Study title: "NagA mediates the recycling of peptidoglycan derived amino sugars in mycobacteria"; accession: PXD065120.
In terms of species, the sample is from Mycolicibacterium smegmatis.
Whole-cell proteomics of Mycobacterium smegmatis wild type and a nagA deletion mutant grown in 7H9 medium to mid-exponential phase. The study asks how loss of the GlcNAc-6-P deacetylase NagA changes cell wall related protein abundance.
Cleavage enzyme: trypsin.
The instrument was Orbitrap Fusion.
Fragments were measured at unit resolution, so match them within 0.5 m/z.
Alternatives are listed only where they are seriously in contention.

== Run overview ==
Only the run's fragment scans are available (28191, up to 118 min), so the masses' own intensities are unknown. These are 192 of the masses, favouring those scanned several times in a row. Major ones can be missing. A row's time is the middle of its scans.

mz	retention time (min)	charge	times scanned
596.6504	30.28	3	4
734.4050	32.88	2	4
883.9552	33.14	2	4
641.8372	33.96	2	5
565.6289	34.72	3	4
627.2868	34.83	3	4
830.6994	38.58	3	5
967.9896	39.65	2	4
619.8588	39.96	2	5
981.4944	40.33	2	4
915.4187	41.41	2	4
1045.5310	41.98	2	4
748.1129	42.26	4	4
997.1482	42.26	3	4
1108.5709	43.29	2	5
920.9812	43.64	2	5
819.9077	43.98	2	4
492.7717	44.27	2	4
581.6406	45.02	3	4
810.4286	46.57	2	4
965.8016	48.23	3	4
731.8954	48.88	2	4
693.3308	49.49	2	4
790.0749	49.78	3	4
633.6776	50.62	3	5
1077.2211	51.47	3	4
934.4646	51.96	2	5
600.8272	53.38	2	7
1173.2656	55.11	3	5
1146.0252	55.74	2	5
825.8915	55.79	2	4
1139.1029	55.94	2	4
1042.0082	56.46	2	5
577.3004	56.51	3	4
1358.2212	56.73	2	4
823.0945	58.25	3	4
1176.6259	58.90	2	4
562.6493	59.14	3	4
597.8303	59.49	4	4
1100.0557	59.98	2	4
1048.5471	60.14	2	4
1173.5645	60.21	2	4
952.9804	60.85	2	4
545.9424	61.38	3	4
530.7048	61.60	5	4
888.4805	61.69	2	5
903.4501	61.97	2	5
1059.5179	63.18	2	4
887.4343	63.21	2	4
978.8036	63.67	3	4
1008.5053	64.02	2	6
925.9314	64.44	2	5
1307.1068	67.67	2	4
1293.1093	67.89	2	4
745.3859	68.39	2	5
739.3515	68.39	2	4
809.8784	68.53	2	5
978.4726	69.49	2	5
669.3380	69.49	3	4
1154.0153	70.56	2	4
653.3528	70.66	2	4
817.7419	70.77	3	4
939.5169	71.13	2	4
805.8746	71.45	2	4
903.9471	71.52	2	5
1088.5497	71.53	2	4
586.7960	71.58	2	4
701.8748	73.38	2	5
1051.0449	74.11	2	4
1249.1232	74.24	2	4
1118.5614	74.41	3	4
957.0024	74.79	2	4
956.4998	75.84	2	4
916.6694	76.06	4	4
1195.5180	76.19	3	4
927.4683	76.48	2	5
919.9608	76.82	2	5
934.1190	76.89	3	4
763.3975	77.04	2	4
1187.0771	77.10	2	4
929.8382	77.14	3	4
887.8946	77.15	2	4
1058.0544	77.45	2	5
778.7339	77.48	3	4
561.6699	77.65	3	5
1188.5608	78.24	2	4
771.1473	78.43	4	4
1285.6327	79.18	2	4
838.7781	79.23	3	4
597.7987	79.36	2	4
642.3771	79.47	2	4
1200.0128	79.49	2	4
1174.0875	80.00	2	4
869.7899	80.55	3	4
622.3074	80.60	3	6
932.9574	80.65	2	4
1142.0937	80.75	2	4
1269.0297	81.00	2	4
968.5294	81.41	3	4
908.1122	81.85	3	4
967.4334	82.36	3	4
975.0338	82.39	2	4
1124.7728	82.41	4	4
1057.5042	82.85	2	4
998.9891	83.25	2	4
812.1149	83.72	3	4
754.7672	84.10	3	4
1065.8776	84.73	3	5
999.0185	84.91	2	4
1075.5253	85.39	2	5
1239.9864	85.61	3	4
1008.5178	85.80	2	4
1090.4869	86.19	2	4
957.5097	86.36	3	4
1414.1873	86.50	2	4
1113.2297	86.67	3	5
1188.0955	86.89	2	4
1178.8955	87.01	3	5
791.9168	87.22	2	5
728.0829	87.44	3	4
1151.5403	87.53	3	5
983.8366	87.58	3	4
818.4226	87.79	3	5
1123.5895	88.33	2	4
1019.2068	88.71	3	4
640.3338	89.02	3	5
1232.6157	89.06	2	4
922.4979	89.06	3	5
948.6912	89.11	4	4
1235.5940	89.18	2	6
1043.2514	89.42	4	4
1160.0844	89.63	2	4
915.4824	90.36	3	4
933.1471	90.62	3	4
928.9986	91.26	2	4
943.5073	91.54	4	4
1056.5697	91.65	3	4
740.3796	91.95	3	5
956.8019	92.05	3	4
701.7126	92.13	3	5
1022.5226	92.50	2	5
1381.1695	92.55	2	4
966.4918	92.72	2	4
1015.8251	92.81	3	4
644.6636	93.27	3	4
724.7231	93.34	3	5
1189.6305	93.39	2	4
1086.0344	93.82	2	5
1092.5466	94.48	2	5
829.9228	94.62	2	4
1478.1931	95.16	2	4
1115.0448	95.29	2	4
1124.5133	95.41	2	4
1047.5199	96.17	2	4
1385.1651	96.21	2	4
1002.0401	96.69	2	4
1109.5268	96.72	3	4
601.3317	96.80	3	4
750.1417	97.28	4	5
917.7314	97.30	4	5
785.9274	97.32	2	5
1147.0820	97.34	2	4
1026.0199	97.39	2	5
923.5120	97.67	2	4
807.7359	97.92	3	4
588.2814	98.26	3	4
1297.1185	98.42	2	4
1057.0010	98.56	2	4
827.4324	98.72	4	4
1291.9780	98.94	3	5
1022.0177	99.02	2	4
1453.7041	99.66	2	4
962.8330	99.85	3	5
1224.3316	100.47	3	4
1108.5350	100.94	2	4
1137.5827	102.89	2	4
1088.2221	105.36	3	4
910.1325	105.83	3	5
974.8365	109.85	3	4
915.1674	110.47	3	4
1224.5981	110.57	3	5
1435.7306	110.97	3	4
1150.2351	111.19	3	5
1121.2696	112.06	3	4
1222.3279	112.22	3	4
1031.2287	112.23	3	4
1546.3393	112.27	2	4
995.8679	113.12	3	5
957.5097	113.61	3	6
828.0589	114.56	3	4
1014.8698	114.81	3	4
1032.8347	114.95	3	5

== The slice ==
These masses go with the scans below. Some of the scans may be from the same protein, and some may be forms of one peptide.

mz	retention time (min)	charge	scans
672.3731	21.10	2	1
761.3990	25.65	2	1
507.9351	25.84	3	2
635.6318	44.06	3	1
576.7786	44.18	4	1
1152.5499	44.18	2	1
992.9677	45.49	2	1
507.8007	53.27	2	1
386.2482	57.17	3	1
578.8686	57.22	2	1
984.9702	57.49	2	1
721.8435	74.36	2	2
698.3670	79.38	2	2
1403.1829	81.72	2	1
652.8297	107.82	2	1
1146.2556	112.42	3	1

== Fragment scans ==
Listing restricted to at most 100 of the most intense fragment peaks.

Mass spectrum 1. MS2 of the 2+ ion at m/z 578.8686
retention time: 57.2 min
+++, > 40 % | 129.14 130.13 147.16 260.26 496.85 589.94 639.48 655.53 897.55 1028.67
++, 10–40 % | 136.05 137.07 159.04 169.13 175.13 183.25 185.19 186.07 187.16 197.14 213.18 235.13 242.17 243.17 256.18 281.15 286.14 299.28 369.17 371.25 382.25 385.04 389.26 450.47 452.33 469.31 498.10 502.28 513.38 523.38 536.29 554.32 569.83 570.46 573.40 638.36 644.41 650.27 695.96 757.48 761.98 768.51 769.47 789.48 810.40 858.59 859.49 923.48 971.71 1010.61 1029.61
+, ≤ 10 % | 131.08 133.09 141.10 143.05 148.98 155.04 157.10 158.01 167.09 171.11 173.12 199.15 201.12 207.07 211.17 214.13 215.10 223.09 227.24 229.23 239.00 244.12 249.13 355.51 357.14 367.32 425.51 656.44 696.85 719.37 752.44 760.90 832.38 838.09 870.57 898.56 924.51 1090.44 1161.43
Candidate sequences:
#1 KGLTLAALELK (99%)
Source protein: Nucleoside diphosphate kinase (ndk, O85501)
Fragment matches:
- y1-H2O, 129.14
- y1, 147.16
- b2-NH3, 169.13
- y2-H2O, 242.17
- y2-NH3, 243.17
- y2, 260.26
- b3-H2O, 281.15
- b3, 299.28
- y3-H2O, 371.25
- b4-H2O, 382.25
- y3, 389.26
- y4, 502.28
- b5, 513.38
- parent-H2O^2, 569.83
- y5, 573.40
- y6, 644.41
- b7, 655.53
- b7 iso1, 656.44
- y7, 757.48
- b8, 768.51
- y8, 858.59
- y8 iso1, 859.49
- b9, 897.55
- b9 iso1, 898.56
- y9, 971.71
- b10, 1010.61
- y10, 1028.67
- y10 iso1, 1029.61

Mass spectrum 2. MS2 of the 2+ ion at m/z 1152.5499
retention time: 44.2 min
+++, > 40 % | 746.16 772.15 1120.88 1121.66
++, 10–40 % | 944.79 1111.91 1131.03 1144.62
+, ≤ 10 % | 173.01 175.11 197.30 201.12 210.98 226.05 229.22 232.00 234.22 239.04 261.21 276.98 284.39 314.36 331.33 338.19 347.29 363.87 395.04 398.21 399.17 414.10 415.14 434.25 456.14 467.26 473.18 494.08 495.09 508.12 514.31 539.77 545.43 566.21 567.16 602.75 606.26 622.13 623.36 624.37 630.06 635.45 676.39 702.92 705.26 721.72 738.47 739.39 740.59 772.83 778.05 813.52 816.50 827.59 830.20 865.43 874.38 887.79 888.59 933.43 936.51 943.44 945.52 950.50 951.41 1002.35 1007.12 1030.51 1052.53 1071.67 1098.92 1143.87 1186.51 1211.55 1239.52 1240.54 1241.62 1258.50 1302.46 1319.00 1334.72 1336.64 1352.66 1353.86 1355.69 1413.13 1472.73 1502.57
Candidate sequences:
#1 VETM[Oxidation]LGDTAIAVHPDDERYR (99%)
Source protein: Valine--tRNA ligase (valS, I7G5N8)
Fragment matches:
- y1, 175.11
- b2, 229.22
- y2, 338.19
- y4-NH3, 606.26
- y4, 623.36
- y5, 738.47
- y5 iso1, 739.39
- y13^2, 772.15
- y7-NH3, 933.43
- y7, 950.50
- y7 iso1, 951.41
- parent-H2O^2, 1143.87
- y9, 1186.51
- y11-H2O, 1352.66

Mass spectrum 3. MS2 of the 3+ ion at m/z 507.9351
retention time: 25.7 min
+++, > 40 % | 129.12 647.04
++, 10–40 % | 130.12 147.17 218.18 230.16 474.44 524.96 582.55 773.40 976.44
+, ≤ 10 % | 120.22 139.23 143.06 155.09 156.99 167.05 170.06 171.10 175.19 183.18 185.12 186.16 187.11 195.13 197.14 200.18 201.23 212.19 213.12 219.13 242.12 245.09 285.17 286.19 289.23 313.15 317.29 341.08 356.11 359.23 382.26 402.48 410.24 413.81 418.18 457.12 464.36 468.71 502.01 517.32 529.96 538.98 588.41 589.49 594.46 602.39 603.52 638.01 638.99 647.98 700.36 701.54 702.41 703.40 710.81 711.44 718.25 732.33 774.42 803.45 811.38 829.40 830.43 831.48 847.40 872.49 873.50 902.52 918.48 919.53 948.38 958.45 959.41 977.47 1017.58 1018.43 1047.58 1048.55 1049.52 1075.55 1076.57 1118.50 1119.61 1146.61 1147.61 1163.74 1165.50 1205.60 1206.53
Candidate sequences:
#1 TKEDLGREEFVAK (99%)
Source protein: Valine--tRNA ligase (valS, I7G5N8)
Fragment matches:
- y1-H2O, 129.12
- y1, 147.17
- y2-H2O, 200.18
- b2-H2O, 212.19
- y2, 218.18
- b2, 230.16
- y3, 317.29
- b3, 359.23
- y4, 464.36
- b4 or y12^3, 474.44
- y9^2, 524.96
- b9^2, 529.96
- y10^2, 582.55
- b10^2, 603.52
- y11^2, 647.04
- b10, 1205.60
- b10 iso1, 1206.53

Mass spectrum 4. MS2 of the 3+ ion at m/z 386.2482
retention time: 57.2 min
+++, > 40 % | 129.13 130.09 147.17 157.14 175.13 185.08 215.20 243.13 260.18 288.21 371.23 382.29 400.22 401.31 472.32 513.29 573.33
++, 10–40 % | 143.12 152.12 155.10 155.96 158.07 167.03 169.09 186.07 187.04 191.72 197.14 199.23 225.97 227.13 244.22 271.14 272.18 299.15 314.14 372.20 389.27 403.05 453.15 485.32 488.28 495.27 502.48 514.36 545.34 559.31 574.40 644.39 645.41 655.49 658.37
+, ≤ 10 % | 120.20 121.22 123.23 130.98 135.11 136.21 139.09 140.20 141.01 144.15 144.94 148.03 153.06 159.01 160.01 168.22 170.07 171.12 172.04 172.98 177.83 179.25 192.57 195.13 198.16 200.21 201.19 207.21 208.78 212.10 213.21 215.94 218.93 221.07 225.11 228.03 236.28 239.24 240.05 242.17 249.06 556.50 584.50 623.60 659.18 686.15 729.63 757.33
Same neutral mass as scan 1, at another charge and at about the same time. The peaks in common include that scan's b3, b5, b7, y1, y2, y3, y5 and y6.
Candidate sequences:
#1 KGLTLAALELK (99%)
Source protein: Nucleoside diphosphate kinase (ndk, O85501)
Fragment matches:
- y1, 147.17
- b2-NH3, 169.09
- y2-H2O, 242.17
- y2, 260.18
- a3, 271.14
- b3, 299.15
- y3, 389.27
- b4, 400.22
- b5, 513.29
- y5, 573.33
- y5 iso1, 574.40
- b6, 584.50
- y6, 644.39
- b7, 655.49

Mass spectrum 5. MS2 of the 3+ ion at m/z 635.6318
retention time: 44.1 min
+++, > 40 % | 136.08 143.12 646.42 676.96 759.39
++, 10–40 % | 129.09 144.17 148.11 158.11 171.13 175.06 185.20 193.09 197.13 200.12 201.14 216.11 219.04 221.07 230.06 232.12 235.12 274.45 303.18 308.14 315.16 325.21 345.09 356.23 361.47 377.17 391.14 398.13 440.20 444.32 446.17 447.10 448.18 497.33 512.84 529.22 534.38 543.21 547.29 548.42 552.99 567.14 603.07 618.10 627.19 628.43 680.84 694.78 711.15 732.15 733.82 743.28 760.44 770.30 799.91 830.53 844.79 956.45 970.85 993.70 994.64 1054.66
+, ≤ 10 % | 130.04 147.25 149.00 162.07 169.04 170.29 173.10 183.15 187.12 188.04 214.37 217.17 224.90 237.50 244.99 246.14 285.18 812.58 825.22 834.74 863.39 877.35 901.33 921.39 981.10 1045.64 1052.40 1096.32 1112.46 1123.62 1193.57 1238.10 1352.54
Candidate sequences:
#1 YGSMNDDEPHIVVATTR (99%)
Source protein: Valine--tRNA ligase (valS, I7G5N8)
Fragment matches:
- immonium Y, 136.08
- y1-NH3, 158.11
- y1, 175.06
- a2, 193.09
- b2, 221.07
- y4^2, 224.90
- b3, 308.14
- y3, 377.17
- y9^2, 497.33
- y5-H2O, 529.22
- y5, 547.29
- y5 iso1, 548.42
- b5 or y10-H2O^2, 552.99
- y6, 646.42
- y12^2, 676.96
- y13^2, 733.82
- y7, 759.39
- y7 iso1, 760.44
- y9, 993.70
- y9 iso1, 994.64
- y12, 1352.54

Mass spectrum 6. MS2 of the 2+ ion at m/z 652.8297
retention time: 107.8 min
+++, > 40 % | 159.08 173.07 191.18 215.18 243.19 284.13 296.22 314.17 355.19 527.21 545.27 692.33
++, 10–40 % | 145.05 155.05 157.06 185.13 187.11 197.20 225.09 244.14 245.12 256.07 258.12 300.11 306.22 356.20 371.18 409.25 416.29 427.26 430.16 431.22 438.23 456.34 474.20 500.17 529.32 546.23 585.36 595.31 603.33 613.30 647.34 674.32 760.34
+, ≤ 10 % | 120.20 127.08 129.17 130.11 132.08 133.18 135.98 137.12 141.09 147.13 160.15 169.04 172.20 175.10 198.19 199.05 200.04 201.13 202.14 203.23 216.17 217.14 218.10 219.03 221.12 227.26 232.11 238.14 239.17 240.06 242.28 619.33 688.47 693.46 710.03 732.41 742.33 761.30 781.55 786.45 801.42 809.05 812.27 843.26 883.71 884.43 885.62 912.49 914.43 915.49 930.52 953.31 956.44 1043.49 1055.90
Candidate sequences:
#1 EIALWFPGEATA (99%)
Source protein: Nucleoside diphosphate kinase (ndk, O85501)
Fragment matches:
- immonium F, 120.20
- immonium W, 159.08
- y2-H2O, 173.07
- y2, 191.18
- a2, 215.18
- b2-H2O, 225.09
- b2, 243.19
- b3-H2O, 296.22
- b3, 314.17
- b4-H2O, 409.25
- b4, 427.26
- y5-H2O, 430.16
- y6, 545.27
- y6 iso1, 546.23
- a5, 585.36
- b5-H2O, 595.31
- b5, 613.30
- y7-H2O, 674.32
- y7, 692.33
- y7 iso1, 693.46
- a6, 732.41
- b6-H2O, 742.33
- b6, 760.34
- b6 iso1, 761.30
- b8, 914.43
- b9, 1043.49

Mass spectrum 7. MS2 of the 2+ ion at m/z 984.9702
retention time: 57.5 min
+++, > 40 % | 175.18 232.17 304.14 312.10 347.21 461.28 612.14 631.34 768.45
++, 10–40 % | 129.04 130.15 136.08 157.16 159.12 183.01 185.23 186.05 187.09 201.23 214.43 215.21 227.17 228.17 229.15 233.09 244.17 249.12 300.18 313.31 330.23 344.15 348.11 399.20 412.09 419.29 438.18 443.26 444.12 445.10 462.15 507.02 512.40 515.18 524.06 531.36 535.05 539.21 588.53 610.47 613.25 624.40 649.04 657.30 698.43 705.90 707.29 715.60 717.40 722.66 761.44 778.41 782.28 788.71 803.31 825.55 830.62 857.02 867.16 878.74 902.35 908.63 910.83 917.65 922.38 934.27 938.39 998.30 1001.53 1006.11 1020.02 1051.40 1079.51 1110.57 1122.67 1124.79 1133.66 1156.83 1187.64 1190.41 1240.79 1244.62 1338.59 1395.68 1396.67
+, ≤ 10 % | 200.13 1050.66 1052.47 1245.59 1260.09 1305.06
Candidate sequences:
#1 VETMLGDTAIAVHPDDER (99%)
Source protein: Valine--tRNA ligase (valS, I7G5N8)
Fragment matches:
- y1-H2O, 157.16
- y1, 175.18
- a2, 201.23
- b2, 229.15
- y2, 304.14
- b3-H2O, 312.10
- b3, 330.23
- y3, 419.29
- b4-H2O, 443.26
- b4, 461.28
- b4 iso1, 462.15
- y11^2, 612.14
- y5 or b6, 631.34
- y13^2, 698.43
- y6, 768.45
- y8, 938.39
- y10, 1122.67
- y12, 1338.59
- y13, 1395.68

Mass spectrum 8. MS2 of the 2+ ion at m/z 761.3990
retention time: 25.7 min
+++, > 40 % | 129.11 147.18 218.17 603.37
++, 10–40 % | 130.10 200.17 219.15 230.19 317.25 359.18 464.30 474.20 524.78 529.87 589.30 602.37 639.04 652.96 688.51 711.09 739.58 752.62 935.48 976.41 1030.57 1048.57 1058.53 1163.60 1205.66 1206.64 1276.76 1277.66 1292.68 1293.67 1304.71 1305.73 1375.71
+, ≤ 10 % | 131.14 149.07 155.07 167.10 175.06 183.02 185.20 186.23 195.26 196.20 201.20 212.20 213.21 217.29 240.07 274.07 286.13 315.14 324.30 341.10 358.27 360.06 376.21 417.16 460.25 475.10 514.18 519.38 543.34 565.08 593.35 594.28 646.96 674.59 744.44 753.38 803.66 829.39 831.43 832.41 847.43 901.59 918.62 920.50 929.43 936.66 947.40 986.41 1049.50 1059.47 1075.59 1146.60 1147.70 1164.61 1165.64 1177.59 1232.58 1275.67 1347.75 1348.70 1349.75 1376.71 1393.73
Same neutral mass as scan 3, at another charge and at about the same time. Recurring here: scan 3's b10, b10^2, y1, y2, y3, y4, y9^2 and y11^2.
Candidate sequences:
#1 TKEDLGREEFVAK (99%)
Source protein: Valine--tRNA ligase (valS, I7G5N8)
Fragment matches:
- y1-H2O, 129.11
- y1, 147.18
- y2-H2O, 200.17
- b2-H2O, 212.20
- y2, 218.17
- b2, 230.19
- y3, 317.25
- b3-H2O, 341.10
- b3, 359.18
- b3 iso1, 360.06
- y4, 464.30
- b4, 474.20
- b4 iso1, 475.10
- y9^2, 524.78
- b9^2, 529.87
- y5, 593.35
- b10^2, 603.37
- y11^2, 646.96
- b11^2, 652.96
- b12^2, 688.51
- y12^2, 711.09
- parent-H2O^2, 752.62
- b8, 929.43
- y8, 935.48
- y8 iso1, 936.66
- y9-H2O or a9, 1030.57
- y9, 1048.57
- y9 iso1, 1049.50
- b9, 1058.53
- b9 iso1, 1059.47
- y10-NH3, 1146.60
- y10-NH3 iso1, 1147.70
- y10, 1163.60
- y10 iso1, 1164.61
- a10, 1177.59
- b10, 1205.66
- b10 iso1, 1206.64
- y11-NH3, 1275.67
- y11, 1292.68
- y11 iso1, 1293.67
- b11, 1304.71
- b11 iso1, 1305.73
- a12, 1347.75
- b12, 1375.71
- b12 iso1, 1376.71

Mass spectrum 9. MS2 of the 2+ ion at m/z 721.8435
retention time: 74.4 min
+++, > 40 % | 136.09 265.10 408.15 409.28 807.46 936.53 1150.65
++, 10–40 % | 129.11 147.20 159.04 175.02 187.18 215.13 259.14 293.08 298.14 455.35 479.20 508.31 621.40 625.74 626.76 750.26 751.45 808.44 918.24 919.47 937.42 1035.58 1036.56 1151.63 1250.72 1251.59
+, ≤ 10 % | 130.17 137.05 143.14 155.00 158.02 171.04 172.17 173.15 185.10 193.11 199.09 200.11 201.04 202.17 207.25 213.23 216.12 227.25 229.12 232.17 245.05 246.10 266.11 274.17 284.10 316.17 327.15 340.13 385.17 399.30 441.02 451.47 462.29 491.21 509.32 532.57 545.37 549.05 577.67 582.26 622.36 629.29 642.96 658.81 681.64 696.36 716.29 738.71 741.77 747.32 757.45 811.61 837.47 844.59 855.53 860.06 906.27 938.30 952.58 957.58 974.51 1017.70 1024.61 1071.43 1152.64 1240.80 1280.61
Candidate sequences:
#1 YEDVEGELVSFR (99%)
Source protein: Valine--tRNA ligase (valS, I7G5N8)
Fragment matches:
- y1-NH3, 158.02
- y1, 175.02
- a2, 265.10
- b2, 293.08
- b3, 408.15
- y3, 409.28
- a4, 479.20
- y4-NH3, 491.21
- y4, 508.31
- y5, 621.40
- y5 iso1, 622.36
- y7, 807.46
- y7 iso1, 808.44
- y8, 936.53
- y8 iso1, 937.42
- y9, 1035.58
- y9 iso1, 1036.56
- y10, 1150.65
- y10 iso1, 1151.63

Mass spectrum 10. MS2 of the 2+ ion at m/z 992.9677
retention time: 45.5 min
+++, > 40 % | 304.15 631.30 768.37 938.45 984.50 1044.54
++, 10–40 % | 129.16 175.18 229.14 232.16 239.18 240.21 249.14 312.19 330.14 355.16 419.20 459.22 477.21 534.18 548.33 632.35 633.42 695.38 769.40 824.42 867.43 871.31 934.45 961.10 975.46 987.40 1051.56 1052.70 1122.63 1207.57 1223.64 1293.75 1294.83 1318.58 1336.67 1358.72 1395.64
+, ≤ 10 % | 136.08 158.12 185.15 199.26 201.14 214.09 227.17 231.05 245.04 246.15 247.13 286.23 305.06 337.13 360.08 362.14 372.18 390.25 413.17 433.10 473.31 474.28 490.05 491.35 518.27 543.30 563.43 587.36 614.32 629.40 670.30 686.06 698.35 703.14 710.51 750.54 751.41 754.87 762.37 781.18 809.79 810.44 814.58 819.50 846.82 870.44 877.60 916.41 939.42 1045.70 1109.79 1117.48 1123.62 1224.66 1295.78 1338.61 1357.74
Relative to scan 7, this peptide measures about 16.00 Da heavier. Recurring here: scan 7's y2, y3, y6, y8, y10, y12, y13 and y13^2. Shifted by that mass: that scan's b4 to 477.21.
Candidate sequences:
#1 VETM[Oxidation]LGDTAIAVHPDDER (99%)
Source protein: Valine--tRNA ligase (valS, I7G5N8)
Fragment matches:
- y1-NH3, 158.12
- y1, 175.18
- a2, 201.14
- b2, 229.14
- y2, 304.15
- b3-H2O, 312.19
- b3, 330.14
- y3, 419.20
- b4-H2O, 459.22
- b4, 477.21
- y4, 534.18
- y5-NH3, 614.32
- b6-H2O, 629.40
- y5, 631.30
- y5 iso1, 632.35
- y13^2, 698.35
- y6-NH3, 751.41
- y14^2, 754.87
- b7, 762.37
- y6, 768.37
- y6 iso1, 769.40
- y7, 867.43
- b9-H2O, 916.41
- b9, 934.45
- y8, 938.45
- y8 iso1, 939.42
- y9, 1051.56
- y9 iso1, 1052.70
- y10, 1122.63
- y10 iso1, 1123.62
- y11, 1223.64
- y11 iso1, 1224.66
- b13-H2O, 1336.67
- y12, 1338.61
- y13, 1395.64

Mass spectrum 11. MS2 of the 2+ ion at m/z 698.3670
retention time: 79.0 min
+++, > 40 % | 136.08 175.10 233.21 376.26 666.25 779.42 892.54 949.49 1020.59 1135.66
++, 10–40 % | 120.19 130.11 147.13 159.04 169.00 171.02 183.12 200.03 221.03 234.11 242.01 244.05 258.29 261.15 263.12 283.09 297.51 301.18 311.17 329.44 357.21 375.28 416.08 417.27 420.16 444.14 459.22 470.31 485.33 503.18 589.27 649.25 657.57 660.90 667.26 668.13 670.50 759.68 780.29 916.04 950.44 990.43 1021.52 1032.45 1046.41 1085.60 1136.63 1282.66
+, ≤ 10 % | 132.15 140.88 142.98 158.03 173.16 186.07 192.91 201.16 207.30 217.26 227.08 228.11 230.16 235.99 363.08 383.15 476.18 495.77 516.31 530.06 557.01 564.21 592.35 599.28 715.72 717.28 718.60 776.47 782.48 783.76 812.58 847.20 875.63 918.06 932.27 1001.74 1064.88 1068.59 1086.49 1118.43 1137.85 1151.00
Candidate sequences:
#1 LFDAGLIYQAER (99%)
Source protein: Valine--tRNA ligase (valS, I7G5N8)
Fragment matches:
- immonium F, 120.19
- immonium Y, 136.08
- y1-NH3, 158.03
- y1, 175.10
- a2, 233.21
- b2, 261.15
- y3-H2O, 357.21
- y3, 375.28
- b3, 376.26
- a5, 476.18
- y4, 503.18
- b6-H2O, 599.28
- y5, 666.25
- y5 iso1, 667.26
- y6, 779.42
- y6 iso1, 780.29
- y7, 892.54
- y8, 949.49
- y8 iso1, 950.44
- y9, 1020.59
- y10, 1135.66
- y10 iso1, 1136.63
- y11, 1282.66

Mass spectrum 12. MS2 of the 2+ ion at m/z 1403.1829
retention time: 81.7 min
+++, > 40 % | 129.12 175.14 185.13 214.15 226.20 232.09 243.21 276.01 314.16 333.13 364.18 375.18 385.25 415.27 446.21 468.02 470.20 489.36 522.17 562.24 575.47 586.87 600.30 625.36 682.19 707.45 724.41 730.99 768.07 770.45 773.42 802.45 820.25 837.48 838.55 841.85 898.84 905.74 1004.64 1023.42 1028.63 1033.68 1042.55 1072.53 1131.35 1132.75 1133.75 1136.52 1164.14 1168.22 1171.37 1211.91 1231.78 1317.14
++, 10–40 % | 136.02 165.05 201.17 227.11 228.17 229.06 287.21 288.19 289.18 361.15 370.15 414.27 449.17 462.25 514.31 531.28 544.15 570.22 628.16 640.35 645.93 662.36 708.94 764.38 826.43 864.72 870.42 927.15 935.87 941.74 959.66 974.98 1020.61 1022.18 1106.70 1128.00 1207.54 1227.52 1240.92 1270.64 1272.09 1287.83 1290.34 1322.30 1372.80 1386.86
Candidate sequences:
#1 M[Oxidation]QGYEVLWLPGM[Oxidation]DHAGIATQTVVEK (90%)
Source protein: Valine--tRNA ligase (valS, I7G5N8)
Fragment matches:
- immonium Y, 136.02
- b2 or y2, 276.01
- b3, 333.13
- y3, 375.18
- y5, 575.47
- b5, 625.36
- b6, 724.41
- b7, 837.48
- b7 iso1, 838.55
- b8, 1023.42
- b9, 1136.52
- b11, 1290.34

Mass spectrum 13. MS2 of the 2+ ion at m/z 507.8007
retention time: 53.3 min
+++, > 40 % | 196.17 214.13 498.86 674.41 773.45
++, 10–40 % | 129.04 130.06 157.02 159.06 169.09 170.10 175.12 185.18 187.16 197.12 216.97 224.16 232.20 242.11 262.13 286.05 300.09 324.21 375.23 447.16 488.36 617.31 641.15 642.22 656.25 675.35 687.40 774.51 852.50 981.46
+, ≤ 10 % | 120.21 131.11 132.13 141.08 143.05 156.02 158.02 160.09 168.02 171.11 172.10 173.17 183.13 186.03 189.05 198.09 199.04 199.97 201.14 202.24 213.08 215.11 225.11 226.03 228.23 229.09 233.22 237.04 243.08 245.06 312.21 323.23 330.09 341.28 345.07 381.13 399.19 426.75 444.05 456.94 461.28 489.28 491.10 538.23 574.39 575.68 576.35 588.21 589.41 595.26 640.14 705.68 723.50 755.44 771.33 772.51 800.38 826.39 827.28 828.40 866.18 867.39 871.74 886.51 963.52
Candidate sequences:
#1 QLVGEILSR (99%)
Source protein: Nucleoside diphosphate kinase (ndk, O85501)
Fragment matches:
- y1-H2O, 157.02
- y1, 175.12
- a2, 214.13
- b2-H2O, 224.16
- b2, 242.11
- y2, 262.13
- b3-H2O, 323.23
- b3-NH3, 324.21
- b3, 341.28
- y3, 375.23
- b4-NH3, 381.13
- y8^2, 444.05
- y4, 488.36
- y4 iso1, 489.28
- parent-H2O^2, 498.86
- y5, 617.31
- y6, 674.41
- y6 iso1, 675.35
- y7-H2O, 755.44
- y7, 773.45
- y7 iso1, 774.51
- y8, 886.51

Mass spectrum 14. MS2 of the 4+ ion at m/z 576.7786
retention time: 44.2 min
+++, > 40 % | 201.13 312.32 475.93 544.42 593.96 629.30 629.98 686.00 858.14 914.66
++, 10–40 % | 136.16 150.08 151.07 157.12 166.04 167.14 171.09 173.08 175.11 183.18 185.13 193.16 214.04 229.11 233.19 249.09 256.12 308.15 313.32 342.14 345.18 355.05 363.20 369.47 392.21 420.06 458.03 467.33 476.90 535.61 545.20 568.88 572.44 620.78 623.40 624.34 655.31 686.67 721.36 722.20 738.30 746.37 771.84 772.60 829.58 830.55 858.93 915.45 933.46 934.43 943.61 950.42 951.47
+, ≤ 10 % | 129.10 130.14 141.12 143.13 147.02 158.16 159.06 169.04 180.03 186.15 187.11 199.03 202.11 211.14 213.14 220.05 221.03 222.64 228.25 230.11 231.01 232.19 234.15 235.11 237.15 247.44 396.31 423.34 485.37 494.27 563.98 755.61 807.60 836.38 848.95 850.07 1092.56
Same neutral mass as scan 2, at another charge and at about the same time. Shared peaks include that scan's b2, y1, y4, y5, y7 and y13^2.
Candidate sequences:
#1 VETM[Oxidation]LGDTAIAVHPDDERYR (99%)
Source protein: Valine--tRNA ligase (valS, I7G5N8)
Fragment matches:
- immonium Y, 136.16
- y1-H2O, 157.12
- y1, 175.11
- a2, 201.13
- b2-H2O, 211.14
- b2, 229.11
- y4^2, 312.32
- y7^2, 475.93
- y3, 494.27
- y8^2, 544.42
- y9^2, 593.96
- y4, 623.40
- y10^2, 629.30
- y11^2, 686.00
- y12^2 or y5-NH3, 721.36
- y5, 738.30
- y13^2, 771.84
- y14^2, 829.58
- y6-NH3, 836.38
- y15-H2O^2, 848.95
- y15^2, 858.14
- y16^2, 914.66
- b9, 934.43
- y7, 950.42
- y7 iso1, 951.47

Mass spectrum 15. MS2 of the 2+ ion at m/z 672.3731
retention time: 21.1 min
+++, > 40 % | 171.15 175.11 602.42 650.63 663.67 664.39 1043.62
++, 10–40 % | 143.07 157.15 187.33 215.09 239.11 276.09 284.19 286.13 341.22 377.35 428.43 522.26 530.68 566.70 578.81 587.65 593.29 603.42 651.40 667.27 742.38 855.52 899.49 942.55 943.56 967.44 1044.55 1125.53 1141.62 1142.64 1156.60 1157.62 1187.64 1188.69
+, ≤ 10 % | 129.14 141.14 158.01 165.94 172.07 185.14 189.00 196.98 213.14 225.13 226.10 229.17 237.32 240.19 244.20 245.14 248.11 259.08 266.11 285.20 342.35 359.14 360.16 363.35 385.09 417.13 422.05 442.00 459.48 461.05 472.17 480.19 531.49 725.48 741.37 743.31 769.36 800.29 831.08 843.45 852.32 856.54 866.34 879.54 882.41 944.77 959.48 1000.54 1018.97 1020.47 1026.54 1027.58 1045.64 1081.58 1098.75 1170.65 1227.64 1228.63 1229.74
Candidate sequences:
#1 VAITSNRPQTTR (99%)
Source protein: GTPase Era (era, A0R0S7)
Fragment matches:
- a2, 143.07
- y1-H2O, 157.15
- b2, 171.15
- y1, 175.11
- y2-NH3, 259.08
- b3-H2O, 266.11
- y2, 276.09
- b3, 284.19
- y3-H2O, 359.14
- y3-NH3, 360.16
- y3, 377.35
- b4, 385.09
- b5, 472.17
- y9^2, 530.68
- y5, 602.42
- y5 iso1, 603.42
- parent-H2O^2, 663.67
- b7-NH3, 725.48
- y6-NH3, 741.37
- b7, 742.38
- b7 iso1, 743.31
- y8, 959.48
- b9, 967.44
- a11, 1141.62
- y10-NH3, 1156.60
- y10-NH3 iso1, 1157.62
- y11-NH3, 1227.64

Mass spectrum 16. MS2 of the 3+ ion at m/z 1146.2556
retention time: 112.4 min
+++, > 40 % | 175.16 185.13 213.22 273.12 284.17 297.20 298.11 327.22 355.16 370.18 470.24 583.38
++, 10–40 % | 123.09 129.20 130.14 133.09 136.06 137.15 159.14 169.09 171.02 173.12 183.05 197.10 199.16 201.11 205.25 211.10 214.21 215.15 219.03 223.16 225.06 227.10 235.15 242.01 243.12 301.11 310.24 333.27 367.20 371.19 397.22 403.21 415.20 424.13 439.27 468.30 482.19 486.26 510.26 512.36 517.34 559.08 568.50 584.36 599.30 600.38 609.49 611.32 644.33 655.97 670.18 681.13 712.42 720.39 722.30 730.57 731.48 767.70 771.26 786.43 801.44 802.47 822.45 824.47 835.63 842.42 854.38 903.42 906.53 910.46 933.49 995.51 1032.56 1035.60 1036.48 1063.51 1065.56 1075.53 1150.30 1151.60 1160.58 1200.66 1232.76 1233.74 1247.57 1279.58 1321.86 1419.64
Candidate sequences:
#1 LVNWSPVLETAISDLEVKYEDVEGELVSFR (90%)
Source protein: Valine--tRNA ligase (valS, I7G5N8)
Fragment matches:
- immonium Y, 136.06
- immonium W, 159.14
- y1, 175.16
- a2, 185.13
- y3^2, 205.25
- b2, 213.22
- b3-NH3, 310.24
- b3, 327.22
- b5, 600.38
- y14^2, 835.63
- y9, 1035.60
- y9 iso1, 1036.48
- y11, 1279.58
- y25^2, 1419.64

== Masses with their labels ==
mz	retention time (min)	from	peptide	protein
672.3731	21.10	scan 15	VAITSNRPQTTR	era
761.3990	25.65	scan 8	TKEDLGREEFVAK	valS
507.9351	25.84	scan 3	TKEDLGREEFVAK	valS
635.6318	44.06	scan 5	YGSMNDDEPHIVVATTR	valS
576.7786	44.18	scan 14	VETM[Oxidation]LGDTAIAVHPDDERYR	valS
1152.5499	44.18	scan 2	VETM[Oxidation]LGDTAIAVHPDDERYR	valS
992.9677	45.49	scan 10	VETM[Oxidation]LGDTAIAVHPDDER	valS
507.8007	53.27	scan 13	QLVGEILSR	ndk
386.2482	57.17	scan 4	KGLTLAALELK	ndk
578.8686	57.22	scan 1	KGLTLAALELK	ndk
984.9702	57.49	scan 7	VETMLGDTAIAVHPDDER	valS
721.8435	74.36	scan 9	YEDVEGELVSFR	valS
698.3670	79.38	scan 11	LFDAGLIYQAER	valS
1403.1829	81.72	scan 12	M[Oxidation]QGYEVLWLPGM[Oxidation]DHAGIATQTVVEK	valS
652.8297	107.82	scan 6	EIALWFPGEATA	ndk
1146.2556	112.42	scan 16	LVNWSPVLETAISDLEVKYEDVEGELVSFR	valS

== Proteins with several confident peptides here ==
- Scans 1, 4, 6 and 13: 3 peptides of Nucleoside diphosphate kinase (ndk, O85501). These scans cover residues 17-25, 29-39 and 128-139 of its 139 residues.
- Scans 2, 3, 5, 7, 8, 9, 10, 11, 12, 14 and 16: 8 peptides of Valine--tRNA ligase (valS, I7G5N8). These scans cover residues 79-103, 111-123 and 170-248 of its 872 residues.